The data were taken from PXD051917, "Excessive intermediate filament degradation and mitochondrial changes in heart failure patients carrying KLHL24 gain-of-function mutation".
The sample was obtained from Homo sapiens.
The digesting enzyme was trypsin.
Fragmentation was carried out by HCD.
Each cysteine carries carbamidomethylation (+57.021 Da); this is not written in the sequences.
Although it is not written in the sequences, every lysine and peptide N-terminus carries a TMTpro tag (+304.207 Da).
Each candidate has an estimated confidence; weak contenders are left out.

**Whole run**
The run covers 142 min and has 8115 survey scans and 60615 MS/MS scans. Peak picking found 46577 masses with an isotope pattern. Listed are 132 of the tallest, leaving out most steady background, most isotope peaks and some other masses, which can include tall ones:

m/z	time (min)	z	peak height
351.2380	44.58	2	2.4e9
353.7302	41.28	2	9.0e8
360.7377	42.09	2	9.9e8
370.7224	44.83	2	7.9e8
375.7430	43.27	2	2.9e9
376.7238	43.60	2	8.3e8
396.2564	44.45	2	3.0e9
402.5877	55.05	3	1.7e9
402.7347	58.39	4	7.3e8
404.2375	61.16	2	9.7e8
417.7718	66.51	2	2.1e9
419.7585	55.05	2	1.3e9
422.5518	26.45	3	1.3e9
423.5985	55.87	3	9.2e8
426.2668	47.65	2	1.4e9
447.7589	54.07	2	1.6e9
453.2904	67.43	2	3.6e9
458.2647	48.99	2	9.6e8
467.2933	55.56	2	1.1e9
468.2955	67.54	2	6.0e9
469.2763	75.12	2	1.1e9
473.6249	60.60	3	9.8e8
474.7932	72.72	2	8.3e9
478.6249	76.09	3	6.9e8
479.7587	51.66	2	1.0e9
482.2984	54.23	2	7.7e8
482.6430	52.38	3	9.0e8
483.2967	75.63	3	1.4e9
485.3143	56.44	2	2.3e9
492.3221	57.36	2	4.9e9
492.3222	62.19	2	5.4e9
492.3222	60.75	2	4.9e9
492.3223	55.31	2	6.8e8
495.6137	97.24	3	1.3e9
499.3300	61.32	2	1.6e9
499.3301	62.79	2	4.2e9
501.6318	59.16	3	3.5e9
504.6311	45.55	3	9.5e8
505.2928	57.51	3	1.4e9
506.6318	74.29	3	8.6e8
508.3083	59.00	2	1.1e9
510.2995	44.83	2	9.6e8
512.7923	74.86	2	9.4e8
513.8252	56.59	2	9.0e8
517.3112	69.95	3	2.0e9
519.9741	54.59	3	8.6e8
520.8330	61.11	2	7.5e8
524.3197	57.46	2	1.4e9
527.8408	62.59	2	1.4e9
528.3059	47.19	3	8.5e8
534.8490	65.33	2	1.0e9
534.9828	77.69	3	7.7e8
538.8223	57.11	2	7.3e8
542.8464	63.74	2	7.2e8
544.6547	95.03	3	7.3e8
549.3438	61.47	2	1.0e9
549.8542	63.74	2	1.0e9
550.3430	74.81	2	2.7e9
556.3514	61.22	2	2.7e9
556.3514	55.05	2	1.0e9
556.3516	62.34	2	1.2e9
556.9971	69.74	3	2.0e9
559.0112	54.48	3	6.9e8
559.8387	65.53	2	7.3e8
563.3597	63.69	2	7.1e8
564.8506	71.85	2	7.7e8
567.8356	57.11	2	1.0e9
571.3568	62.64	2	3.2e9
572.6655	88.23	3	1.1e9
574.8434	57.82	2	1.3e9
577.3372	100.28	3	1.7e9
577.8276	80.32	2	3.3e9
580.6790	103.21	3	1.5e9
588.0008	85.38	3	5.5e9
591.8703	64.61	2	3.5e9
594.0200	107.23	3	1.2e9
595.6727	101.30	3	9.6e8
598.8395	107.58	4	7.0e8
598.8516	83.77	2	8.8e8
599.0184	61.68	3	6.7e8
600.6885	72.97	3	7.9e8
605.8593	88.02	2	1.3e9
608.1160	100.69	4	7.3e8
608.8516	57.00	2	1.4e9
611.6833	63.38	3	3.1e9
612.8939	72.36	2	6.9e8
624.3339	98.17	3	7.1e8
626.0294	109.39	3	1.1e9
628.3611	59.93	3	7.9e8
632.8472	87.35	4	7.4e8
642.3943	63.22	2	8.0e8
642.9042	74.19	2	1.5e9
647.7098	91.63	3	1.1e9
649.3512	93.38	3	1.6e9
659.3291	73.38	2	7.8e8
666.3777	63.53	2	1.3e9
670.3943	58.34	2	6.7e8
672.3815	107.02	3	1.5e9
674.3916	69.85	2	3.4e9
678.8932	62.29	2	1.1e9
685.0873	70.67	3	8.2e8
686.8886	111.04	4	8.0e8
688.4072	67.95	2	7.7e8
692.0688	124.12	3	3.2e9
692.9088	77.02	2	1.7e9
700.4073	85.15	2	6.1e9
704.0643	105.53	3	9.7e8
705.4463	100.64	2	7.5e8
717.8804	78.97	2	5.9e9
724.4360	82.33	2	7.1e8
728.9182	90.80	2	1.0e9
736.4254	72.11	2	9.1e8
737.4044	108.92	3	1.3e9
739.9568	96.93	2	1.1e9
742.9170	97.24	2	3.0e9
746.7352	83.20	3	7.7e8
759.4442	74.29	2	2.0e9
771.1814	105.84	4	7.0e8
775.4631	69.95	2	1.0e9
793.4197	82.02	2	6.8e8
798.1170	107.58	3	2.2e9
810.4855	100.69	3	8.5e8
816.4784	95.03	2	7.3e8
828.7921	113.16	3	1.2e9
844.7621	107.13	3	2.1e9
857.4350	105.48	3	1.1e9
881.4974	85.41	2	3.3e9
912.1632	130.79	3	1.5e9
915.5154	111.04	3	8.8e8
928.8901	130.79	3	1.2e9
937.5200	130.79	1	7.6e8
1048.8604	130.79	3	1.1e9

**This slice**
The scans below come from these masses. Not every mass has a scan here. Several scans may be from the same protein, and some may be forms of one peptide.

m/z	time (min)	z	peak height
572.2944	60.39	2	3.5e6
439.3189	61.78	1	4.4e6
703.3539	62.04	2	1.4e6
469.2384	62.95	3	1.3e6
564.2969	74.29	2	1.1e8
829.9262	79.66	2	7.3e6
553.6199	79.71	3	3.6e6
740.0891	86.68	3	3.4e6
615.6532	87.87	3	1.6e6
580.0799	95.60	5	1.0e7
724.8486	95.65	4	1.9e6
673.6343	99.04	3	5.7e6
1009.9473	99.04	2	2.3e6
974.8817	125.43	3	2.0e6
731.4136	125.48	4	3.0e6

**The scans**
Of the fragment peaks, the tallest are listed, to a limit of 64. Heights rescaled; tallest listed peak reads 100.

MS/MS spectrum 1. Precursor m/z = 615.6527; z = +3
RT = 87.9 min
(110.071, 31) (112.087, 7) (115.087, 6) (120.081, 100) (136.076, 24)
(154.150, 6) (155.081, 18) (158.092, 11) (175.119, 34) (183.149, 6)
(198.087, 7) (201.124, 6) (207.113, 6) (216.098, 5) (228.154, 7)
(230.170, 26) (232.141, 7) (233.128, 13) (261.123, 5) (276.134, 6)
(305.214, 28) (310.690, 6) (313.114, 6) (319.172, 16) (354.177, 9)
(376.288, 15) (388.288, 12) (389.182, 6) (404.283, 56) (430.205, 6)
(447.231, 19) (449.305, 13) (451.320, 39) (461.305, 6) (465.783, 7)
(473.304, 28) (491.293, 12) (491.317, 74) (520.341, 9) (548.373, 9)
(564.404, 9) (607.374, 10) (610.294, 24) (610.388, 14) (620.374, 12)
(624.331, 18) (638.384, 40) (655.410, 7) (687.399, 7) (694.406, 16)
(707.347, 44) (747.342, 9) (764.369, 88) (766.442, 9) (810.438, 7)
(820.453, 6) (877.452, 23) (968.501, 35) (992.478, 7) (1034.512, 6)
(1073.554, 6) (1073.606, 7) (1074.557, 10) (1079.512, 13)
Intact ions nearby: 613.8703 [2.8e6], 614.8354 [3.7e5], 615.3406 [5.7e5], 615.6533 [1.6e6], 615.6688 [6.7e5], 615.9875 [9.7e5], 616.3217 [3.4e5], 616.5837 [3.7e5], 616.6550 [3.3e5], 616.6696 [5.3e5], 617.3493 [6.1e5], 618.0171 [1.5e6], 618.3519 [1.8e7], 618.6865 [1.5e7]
Rank 1: VSFQSDIGPYQSGR
Match confidence: 0.99
Ions assigned: 120.081 -> F immonium; 764.369 -> y7; 491.317 -> b2; 404.283 -> b1; 707.347 -> y6; 638.384 -> b3; 968.501 -> b6; 175.119 -> y1; 305.214 -> cleaved tag; 473.304 -> b2-H2O; 136.076 -> Y immonium; 610.294 -> y5; 877.452 -> y8; 447.231 -> y4; 155.081 -> int(GP); 319.172 -> y3; 376.288 -> a1; 610.388 -> a3; 1079.512 -> y10; 233.128 -> int(PY-CO); 620.374 -> b3-H2O; 158.092 -> y1-NH3; 354.177 -> y6^2; 747.342 -> y7-NH3; 766.442 -> b4; 992.478 -> y9; 198.087 -> int(QS-H2O); 232.141 -> y2; 112.087 -> R-NH3 immonium; 276.134 -> int(FQ); 430.205 -> y4-NH3; 389.182 -> int(PYQ); 216.098 -> int(QS); 261.123 -> int(PY)

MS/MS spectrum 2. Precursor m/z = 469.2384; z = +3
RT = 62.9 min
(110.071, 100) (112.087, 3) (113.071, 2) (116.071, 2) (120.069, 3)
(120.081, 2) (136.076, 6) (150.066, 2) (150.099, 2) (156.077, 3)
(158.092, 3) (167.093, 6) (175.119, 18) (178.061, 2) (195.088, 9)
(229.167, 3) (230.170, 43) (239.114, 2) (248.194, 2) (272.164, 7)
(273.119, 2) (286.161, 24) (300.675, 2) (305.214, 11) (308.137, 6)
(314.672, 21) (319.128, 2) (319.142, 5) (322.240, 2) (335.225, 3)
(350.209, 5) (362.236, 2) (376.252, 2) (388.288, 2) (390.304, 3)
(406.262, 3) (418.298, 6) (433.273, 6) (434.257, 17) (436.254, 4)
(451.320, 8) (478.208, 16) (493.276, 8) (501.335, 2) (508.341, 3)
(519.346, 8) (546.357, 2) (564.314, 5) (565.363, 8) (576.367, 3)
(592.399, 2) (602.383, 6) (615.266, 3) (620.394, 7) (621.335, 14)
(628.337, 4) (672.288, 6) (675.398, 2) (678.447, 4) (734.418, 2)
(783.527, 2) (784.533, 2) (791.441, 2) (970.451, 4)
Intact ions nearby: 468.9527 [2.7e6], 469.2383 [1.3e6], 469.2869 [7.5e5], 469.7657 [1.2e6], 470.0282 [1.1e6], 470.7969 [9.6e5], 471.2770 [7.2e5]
Rank 1: MGAGLGHGMDR
Match confidence: 0.99
Ions assigned: 110.071 -> H immonium; 175.119 -> y1; 478.208 -> y4; 621.335 -> b4; 305.214 -> cleaved tag; 195.088 -> int(GH); 493.276 -> b2; 672.288 -> y6; 308.137 -> y5^2; 167.093 -> int(GH-CO); 564.314 -> b3; 436.254 -> b1; 970.451 -> y10; 615.266 -> y5; 158.092 -> y1-NH3; 112.087 -> R-NH3 immonium; 791.441 -> b6; 734.418 -> b5; 273.119 -> y2-NH3

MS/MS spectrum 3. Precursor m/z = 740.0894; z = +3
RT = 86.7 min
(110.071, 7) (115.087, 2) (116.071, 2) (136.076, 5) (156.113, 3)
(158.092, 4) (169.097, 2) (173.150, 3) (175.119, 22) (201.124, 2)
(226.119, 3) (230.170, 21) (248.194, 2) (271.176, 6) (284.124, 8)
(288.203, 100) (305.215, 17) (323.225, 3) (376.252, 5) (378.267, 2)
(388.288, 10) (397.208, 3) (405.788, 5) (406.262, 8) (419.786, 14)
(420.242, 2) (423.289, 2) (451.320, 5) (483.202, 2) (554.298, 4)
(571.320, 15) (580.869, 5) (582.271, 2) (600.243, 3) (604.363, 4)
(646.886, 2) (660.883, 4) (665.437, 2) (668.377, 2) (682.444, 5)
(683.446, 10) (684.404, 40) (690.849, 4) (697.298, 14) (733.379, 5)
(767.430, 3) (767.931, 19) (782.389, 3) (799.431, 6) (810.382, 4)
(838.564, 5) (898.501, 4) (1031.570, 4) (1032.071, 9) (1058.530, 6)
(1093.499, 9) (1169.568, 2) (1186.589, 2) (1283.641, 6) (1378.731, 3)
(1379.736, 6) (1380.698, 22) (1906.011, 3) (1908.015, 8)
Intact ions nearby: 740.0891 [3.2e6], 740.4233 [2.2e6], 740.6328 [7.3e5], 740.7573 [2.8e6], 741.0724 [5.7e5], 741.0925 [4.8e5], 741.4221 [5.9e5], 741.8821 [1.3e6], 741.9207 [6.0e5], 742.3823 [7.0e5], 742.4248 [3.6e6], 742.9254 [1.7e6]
Rank 1: TKPPQCVDIPADLR
Match confidence: 0.99
Ions assigned: 288.203 -> y2; 684.404 -> y6; 1380.698 -> y12; 175.119 -> y1; 767.931 -> b8^2; 305.215 -> cleaved tag; 571.320 -> y5; 697.298 -> int(PPQCVD); 419.786 -> b2^2; 406.262 -> b1; 284.124 -> int(PAD); 1283.641 -> y11; 1058.530 -> y9; 271.176 -> y2-NH3; 799.431 -> y7; 838.564 -> b2; 580.869 -> b5^2; 660.883 -> b6^2; 690.849 -> y12^2; 158.092 -> y1-NH3; 898.501 -> y8; 554.298 -> y5-NH3; 397.208 -> int(DIPA); 600.243 -> int(PQCVD); 226.119 -> int(PQ); 582.271 -> int(PPQCV); 169.097 -> int(PA); 378.267 -> a1; 1169.568 -> y10-NH3; 483.202 -> int(PPQC); 1186.589 -> y10

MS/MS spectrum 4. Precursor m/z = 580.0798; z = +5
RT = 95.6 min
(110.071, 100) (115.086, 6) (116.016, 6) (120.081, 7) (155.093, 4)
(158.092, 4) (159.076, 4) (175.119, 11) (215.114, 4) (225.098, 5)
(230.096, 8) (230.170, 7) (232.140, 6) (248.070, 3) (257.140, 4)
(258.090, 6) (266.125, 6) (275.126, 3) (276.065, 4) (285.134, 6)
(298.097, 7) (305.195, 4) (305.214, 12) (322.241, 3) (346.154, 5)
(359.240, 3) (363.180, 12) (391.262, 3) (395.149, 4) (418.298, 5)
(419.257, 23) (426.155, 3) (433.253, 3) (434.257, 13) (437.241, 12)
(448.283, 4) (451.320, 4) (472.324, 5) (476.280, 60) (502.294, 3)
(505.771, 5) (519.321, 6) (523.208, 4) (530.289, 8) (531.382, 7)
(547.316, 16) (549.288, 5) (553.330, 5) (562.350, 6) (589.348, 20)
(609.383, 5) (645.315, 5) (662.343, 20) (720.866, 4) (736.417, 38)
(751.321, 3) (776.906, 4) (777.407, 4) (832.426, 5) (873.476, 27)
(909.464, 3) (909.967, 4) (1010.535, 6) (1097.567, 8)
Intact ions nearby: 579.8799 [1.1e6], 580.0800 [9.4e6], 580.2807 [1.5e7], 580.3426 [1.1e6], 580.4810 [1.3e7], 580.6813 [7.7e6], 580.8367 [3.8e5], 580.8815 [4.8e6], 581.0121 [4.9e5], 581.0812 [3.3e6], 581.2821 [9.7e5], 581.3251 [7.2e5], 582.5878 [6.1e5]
Rank 1: NGADCPCHQLDNLSHHFLIMGR
Match confidence: 0.99
Ions assigned: 110.071 -> H immonium; 476.280 -> b2; 736.417 -> y6; 873.476 -> y7; 419.257 -> b1; 589.348 -> y5; 662.343 -> b4; 547.316 -> b3; 363.180 -> y3; 305.214 -> cleaved tag; 437.241 -> y7^2; 175.119 -> y1; 530.289 -> b3-NH3; 230.096 -> int(CP-CO); 1097.567 -> y9; 120.081 -> F immonium; 298.097 -> int(CH); 1010.535 -> y8; 285.134 -> int(HF); 266.125 -> int(HQ); 232.140 -> y2; 258.090 -> int(CP); 519.321 -> a3; 645.315 -> b4-NH3; 505.771 -> y8^2; 549.288 -> y9^2; 346.154 -> y3-NH3; 225.098 -> int(SH); 832.426 -> y14-NH3^2; 257.140 -> int(HF-CO); 276.065 -> int(DC); 215.114 -> y2-NH3; 448.283 -> a2; 777.407 -> y13^2 isotope; 158.092 -> y1-NH3; 395.149 -> int(PCH); 523.208 -> int(PCHQ); 776.906 -> y13^2; 909.967 -> y15^2 isotope; 751.321 -> int(PCHQLD); 248.070 -> int(DC-CO); 275.126 -> int(HH); 426.155 -> int(CHQ); 909.464 -> y15^2; 391.262 -> a1

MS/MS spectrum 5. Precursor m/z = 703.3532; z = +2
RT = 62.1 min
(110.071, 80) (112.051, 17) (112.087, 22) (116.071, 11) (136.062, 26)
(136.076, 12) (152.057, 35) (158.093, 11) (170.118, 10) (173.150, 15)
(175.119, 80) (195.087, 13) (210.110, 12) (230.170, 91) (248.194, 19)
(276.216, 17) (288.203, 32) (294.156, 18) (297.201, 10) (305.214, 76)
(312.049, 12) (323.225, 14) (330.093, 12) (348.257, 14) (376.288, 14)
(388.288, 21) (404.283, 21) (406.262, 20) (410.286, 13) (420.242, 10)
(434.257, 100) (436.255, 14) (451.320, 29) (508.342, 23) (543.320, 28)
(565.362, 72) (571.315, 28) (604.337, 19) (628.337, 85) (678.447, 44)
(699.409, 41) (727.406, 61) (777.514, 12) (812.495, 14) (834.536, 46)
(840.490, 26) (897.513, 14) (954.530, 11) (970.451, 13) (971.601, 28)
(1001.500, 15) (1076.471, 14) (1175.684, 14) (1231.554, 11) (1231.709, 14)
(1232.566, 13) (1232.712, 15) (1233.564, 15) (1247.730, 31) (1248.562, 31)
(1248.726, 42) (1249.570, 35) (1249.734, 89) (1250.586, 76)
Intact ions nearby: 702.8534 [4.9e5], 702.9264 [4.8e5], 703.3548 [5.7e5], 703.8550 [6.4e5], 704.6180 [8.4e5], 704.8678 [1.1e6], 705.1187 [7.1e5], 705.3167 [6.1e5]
The same neutral mass as scan 2, in a different charge state. Shared peaks include scan 2's b1, y1 and y10.
Rank 1: MGAGLGHGMDR
Match confidence: 0.60
Not ruled out: something else (prob. 0.40)
Ions assigned: 175.119 -> y1; 110.071 -> H immonium; 305.214 -> cleaved tag; 112.087 -> R-NH3 immonium; 436.255 -> b1; 970.451 -> y10; 158.093 -> y1-NH3

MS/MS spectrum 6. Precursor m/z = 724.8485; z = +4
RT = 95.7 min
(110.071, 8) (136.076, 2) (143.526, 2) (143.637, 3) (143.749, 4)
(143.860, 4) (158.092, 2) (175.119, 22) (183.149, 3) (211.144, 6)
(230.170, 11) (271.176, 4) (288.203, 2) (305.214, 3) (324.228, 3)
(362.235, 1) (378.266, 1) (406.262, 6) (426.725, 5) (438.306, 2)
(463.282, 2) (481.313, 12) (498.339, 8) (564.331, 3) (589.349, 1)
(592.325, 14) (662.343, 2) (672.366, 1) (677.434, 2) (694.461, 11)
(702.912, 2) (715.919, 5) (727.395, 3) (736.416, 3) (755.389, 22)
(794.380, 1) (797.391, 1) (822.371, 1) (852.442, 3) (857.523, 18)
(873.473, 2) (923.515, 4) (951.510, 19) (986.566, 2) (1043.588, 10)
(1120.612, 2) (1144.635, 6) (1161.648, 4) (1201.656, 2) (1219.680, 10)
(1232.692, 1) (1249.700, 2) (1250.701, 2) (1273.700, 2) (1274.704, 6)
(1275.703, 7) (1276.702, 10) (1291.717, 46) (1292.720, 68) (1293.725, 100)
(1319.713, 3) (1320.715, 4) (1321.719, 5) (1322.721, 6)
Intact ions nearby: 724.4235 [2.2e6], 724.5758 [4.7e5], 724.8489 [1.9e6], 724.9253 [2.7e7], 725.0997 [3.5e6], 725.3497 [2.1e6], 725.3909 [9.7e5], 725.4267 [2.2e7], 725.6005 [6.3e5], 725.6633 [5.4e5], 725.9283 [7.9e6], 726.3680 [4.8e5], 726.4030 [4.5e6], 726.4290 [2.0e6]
The same neutral mass as scan 4, in a different charge state and at about the same time. Shared peaks include that scan's b4, y1, y5, y6 and y7.
Rank 1: NGADCPCHQLDNLSHHFLIMGR
Match confidence: 0.90
Ions assigned: 175.119 -> y1; 110.071 -> H immonium; 305.214 -> cleaved tag; 736.416 -> y6; 158.092 -> y1-NH3; 873.473 -> y7; 662.343 -> b4; 794.380 -> a5; 822.371 -> b5; 589.349 -> y5

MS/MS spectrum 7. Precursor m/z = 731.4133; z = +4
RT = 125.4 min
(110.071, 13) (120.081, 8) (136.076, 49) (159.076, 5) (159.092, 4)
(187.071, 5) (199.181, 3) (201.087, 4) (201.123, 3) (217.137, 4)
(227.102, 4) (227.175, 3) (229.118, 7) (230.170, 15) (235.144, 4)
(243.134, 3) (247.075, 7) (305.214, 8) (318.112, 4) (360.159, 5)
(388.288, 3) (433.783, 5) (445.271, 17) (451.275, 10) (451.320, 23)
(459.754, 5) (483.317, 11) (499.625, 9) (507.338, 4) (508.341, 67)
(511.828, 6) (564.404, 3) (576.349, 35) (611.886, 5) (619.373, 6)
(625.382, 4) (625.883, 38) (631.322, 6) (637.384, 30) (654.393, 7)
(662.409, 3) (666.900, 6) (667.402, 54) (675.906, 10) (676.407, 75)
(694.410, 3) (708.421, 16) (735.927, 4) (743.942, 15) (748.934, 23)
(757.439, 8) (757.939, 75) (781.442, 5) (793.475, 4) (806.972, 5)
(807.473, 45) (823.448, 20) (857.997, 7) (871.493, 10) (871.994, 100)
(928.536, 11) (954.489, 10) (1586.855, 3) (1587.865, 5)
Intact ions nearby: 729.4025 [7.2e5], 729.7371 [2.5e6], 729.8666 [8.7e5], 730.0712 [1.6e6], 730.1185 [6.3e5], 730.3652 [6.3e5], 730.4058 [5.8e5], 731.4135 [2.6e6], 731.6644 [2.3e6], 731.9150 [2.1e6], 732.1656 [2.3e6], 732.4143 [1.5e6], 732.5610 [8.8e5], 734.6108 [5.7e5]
Rank 1: EKVGEVTYVELLMDAEGK
Match confidence: 0.99
Ions assigned: 871.994 -> b10^2; 757.939 -> b8^2; 676.407 -> b7^2; 508.341 -> y2; 667.402 -> b7-H2O^2; 136.076 -> Y immonium; 807.473 -> b9^2; 625.883 -> b6^2; 576.349 -> b5^2; 637.384 -> y3; 451.320 -> y1; 748.934 -> b8-H2O^2; 823.448 -> y5; 708.421 -> y4; 483.317 -> b3^2; 928.536 -> b11^2; 954.489 -> y6; 305.214 -> cleaved tag; 247.075 -> int(MD); 229.118 -> int(EV); 511.828 -> b4^2; 619.373 -> y3-H2O; 433.783 -> b2^2; 159.076 -> int(GE-CO); 360.159 -> int(LMD); 187.071 -> int(GE); 201.087 -> int(AE); 318.112 -> int(MDA); 243.134 -> int(EL); 199.181 -> int(LL-CO); 227.175 -> int(LL); 201.123 -> int(VT)

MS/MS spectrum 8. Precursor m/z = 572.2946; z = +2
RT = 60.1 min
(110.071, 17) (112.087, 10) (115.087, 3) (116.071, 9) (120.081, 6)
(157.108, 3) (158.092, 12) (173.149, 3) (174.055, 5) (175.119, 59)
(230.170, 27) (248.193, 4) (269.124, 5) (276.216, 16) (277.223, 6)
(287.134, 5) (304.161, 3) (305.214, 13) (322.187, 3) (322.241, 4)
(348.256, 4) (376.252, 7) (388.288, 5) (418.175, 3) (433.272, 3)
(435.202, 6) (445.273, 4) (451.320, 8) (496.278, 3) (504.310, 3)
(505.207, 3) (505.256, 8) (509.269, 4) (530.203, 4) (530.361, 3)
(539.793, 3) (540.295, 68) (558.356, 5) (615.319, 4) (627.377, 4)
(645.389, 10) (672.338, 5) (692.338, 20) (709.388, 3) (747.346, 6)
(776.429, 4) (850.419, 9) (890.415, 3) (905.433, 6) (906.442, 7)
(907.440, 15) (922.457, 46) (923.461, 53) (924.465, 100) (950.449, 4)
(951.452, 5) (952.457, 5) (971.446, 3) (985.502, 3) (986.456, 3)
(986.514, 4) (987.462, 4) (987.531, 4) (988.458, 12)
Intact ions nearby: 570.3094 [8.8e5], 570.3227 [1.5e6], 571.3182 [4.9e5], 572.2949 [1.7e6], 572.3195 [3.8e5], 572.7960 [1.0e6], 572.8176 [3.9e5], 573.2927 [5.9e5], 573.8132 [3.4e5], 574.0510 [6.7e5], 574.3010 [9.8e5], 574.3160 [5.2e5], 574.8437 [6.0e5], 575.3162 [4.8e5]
Rank 1: M[Oxidation]GLSMER
Match confidence: 0.99
Ions assigned: 540.295 -> parent-CH4SO^2; 175.119 -> y1; 692.338 -> y6; 305.214 -> cleaved tag; 158.092 -> y1-NH3; 112.087 -> R-NH3 immonium; 645.389 -> b4-CH4SO; 435.202 -> y3; 558.356 -> b3-CH4SO; 287.134 -> y2-NH3; 952.457 -> b6-H2O isotope; 951.452 -> b6-H2O; 445.273 -> b2-CH4SO; 509.269 -> b2; 776.429 -> b5-CH4SO; 304.161 -> y2; 709.388 -> b4; 505.207 -> y4-NH3; 157.108 -> y1-H2O; 418.175 -> y3-NH3

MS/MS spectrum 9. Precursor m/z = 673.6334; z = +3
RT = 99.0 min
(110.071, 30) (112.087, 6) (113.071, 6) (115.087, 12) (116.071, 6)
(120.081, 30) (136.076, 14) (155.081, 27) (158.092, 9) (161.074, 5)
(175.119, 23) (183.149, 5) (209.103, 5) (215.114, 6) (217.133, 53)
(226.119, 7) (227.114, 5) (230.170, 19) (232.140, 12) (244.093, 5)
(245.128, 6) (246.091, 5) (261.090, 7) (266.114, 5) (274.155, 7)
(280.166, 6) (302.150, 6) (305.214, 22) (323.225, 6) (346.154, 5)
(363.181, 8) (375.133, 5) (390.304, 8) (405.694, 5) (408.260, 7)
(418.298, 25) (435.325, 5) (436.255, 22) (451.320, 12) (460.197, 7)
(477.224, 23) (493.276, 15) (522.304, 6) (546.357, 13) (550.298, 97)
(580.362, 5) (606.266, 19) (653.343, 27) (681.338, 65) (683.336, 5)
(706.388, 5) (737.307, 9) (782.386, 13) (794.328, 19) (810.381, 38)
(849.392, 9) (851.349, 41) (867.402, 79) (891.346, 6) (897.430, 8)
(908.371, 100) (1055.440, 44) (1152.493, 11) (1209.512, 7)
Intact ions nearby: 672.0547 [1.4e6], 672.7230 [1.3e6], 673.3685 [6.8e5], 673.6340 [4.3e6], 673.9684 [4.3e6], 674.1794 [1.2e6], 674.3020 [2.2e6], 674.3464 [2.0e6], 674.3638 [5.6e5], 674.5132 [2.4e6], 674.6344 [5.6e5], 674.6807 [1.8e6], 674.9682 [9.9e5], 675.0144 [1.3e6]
Rank 1: MGGMEGPFGGGMENMGR
Match confidence: 0.99
Ions assigned: 908.371 -> y9; 550.298 -> b3; 867.402 -> b6; 681.338 -> b4; 217.133 -> int(PF-CO); 1055.440 -> y10; 851.349 -> y8; 810.381 -> b5; 120.081 -> F immonium; 155.081 -> int(GP); 653.343 -> a4; 477.224 -> y4; 175.119 -> y1; 436.255 -> b1; 305.214 -> cleaved tag; 606.266 -> y5; 794.328 -> y7; 493.276 -> b2; 782.386 -> a5; 232.140 -> y2; 1152.493 -> y11; 158.092 -> y1-NH3; 849.392 -> b6-H2O; 737.307 -> y6; 363.181 -> y3; 408.260 -> a1; 261.090 -> int(ME); 460.197 -> y4-NH3; 1209.512 -> y12; 891.346 -> y9-NH3; 302.150 -> int(GPF); 245.128 -> int(PF); 215.114 -> y2-NH3; 112.087 -> R-NH3 immonium; 522.304 -> a3; 375.133 -> int(MEN); 246.091 -> int(NM); 346.154 -> y3-NH3; 244.093 -> int(EN)

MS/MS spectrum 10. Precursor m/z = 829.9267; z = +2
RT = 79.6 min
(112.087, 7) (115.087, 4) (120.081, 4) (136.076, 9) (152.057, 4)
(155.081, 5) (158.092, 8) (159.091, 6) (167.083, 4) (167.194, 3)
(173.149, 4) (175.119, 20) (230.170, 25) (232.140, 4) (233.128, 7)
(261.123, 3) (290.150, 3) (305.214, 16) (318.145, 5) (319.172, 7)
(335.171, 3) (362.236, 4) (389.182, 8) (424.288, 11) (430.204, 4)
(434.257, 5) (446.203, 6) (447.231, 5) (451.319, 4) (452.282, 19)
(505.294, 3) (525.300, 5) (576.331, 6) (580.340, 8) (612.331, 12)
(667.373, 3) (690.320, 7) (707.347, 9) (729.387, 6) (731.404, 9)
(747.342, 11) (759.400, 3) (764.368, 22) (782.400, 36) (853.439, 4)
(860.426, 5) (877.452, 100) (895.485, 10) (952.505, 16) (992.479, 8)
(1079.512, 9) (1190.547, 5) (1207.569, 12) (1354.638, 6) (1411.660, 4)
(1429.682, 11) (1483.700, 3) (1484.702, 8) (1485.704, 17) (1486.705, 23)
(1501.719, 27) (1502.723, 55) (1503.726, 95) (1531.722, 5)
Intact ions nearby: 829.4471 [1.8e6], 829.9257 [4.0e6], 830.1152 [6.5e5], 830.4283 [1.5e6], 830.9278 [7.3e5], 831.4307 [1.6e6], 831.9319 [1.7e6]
Compared with scan 1, this peptide measures about 186.10 Da lighter. The peaks in common include that scan's y2, y3, y4, y6, y7, y8, y9 and y10. Shifted by that mass: scan 1's b3 to 452.282 (b1 here), b4 to 580.340 (b2 here), b6 to 782.400 (b4 here).
Rank 1: FQSDIGPYQSGR
Match confidence: 0.99
Ions assigned: 877.452 -> y8; 782.400 -> b4; 764.368 -> y7; 175.119 -> y1; 452.282 -> b1; 952.505 -> b6; 305.214 -> cleaved tag; 1207.569 -> y11; 424.288 -> a1; 747.342 -> y7-NH3; 895.485 -> b5; 1079.512 -> y10; 707.347 -> y6; 136.076 -> Y immonium; 158.092 -> y1-NH3; 992.479 -> y9; 580.340 -> b2; 389.182 -> int(PYQ); 233.128 -> int(PY-CO); 112.087 -> R-NH3 immonium; 319.172 -> y3; 690.320 -> y6-NH3; 446.203 -> int(GPYQ); 318.145 -> int(GPY); 860.426 -> y8-NH3; 1190.547 -> y11-NH3; 447.231 -> y4; 155.081 -> int(GP); 232.140 -> y2; 430.204 -> y4-NH3; 120.081 -> F immonium; 261.123 -> int(PY); 667.373 -> b3

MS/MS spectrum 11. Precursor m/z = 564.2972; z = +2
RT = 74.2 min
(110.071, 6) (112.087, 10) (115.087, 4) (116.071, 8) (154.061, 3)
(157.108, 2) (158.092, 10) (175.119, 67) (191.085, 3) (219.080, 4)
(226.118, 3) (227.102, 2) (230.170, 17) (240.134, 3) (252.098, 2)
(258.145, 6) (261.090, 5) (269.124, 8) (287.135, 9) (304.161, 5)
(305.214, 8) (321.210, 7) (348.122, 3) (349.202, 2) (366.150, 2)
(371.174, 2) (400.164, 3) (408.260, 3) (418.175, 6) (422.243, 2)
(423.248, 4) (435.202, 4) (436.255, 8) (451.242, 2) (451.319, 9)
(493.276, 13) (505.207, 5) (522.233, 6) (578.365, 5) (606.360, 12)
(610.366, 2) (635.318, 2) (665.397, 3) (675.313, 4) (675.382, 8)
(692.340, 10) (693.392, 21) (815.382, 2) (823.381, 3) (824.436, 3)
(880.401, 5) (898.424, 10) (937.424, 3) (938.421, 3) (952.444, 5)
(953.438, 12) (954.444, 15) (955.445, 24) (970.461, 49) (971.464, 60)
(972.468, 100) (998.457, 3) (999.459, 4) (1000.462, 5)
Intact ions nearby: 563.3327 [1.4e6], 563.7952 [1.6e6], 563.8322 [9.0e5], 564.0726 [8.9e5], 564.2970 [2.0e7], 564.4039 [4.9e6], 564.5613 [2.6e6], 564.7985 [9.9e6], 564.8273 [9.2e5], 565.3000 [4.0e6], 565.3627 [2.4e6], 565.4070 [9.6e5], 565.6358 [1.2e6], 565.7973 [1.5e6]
Compared with scan 8, the neutral mass is about 15.99 Da lighter. Shared peaks include that scan's y1, y2, y3 and y6. Shifted by that mass: that scan's b2 to 493.276, b4 to 693.392.
Rank 1: MGLSMER
Match confidence: 0.99
Ions assigned: 175.119 -> y1; 693.392 -> b4; 493.276 -> b2; 606.360 -> b3; 158.092 -> y1-NH3; 692.340 -> y6; 112.087 -> R-NH3 immonium; 287.135 -> y2-NH3; 305.214 -> cleaved tag; 675.382 -> b4-H2O; 436.255 -> b1; 418.175 -> y3-NH3; 258.145 -> int(GLS); 522.233 -> y4; 578.365 -> a3; 304.161 -> y2; 505.207 -> y4-NH3; 435.202 -> y3; 675.313 -> y6-NH3; 824.436 -> b5; 408.260 -> a1; 348.122 -> int(SME); 665.397 -> a4; 240.134 -> int(GLS-H2O); 635.318 -> y5; 157.108 -> y1-H2O

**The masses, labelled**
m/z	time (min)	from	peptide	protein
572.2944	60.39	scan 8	M[Oxidation]GLSMER	HNRNPM
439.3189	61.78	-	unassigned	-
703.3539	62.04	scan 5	MGAGLGHGMDR (uncertain)	HNRNPM, if the peptide is right
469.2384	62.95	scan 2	MGAGLGHGMDR	HNRNPM
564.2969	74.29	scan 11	MGLSMER	HNRNPM
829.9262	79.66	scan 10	FQSDIGPYQSGR	SFRP1
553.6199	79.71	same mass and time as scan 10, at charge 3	FQSDIGPYQSGR	SFRP1
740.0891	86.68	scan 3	TKPPQCVDIPADLR	SFRP1
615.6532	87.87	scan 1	VSFQSDIGPYQSGR	SFRP1
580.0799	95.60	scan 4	NGADCPCHQLDNLSHHFLIMGR	SFRP1
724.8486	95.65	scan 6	NGADCPCHQLDNLSHHFLIMGR	SFRP1
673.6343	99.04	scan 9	MGGMEGPFGGGMENMGR	HNRNPM
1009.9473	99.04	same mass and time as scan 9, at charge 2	MGGMEGPFGGGMENMGR	HNRNPM
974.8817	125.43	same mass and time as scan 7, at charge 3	EKVGEVTYVELLMDAEGK	HNRNPM
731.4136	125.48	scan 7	EKVGEVTYVELLMDAEGK	HNRNPM

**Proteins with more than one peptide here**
- Scans 1, 3, 4, 6 and 10: 4 peptides of Secreted frizzled-related protein 1 (SFRP1, Q8N474). These scans cover residues 37-50, 53-66 and 252-273 of its 314 residues.
- Scans 2, 7, 8, 9 and 11: 4 peptides of Heterogeneous nuclear ribonucleoprotein M (HNRNPM, P52272). These scans cover residues 93-110, 346-362, 419-429 and 525-531 of its 730 residues. Scan 5 may belong here too.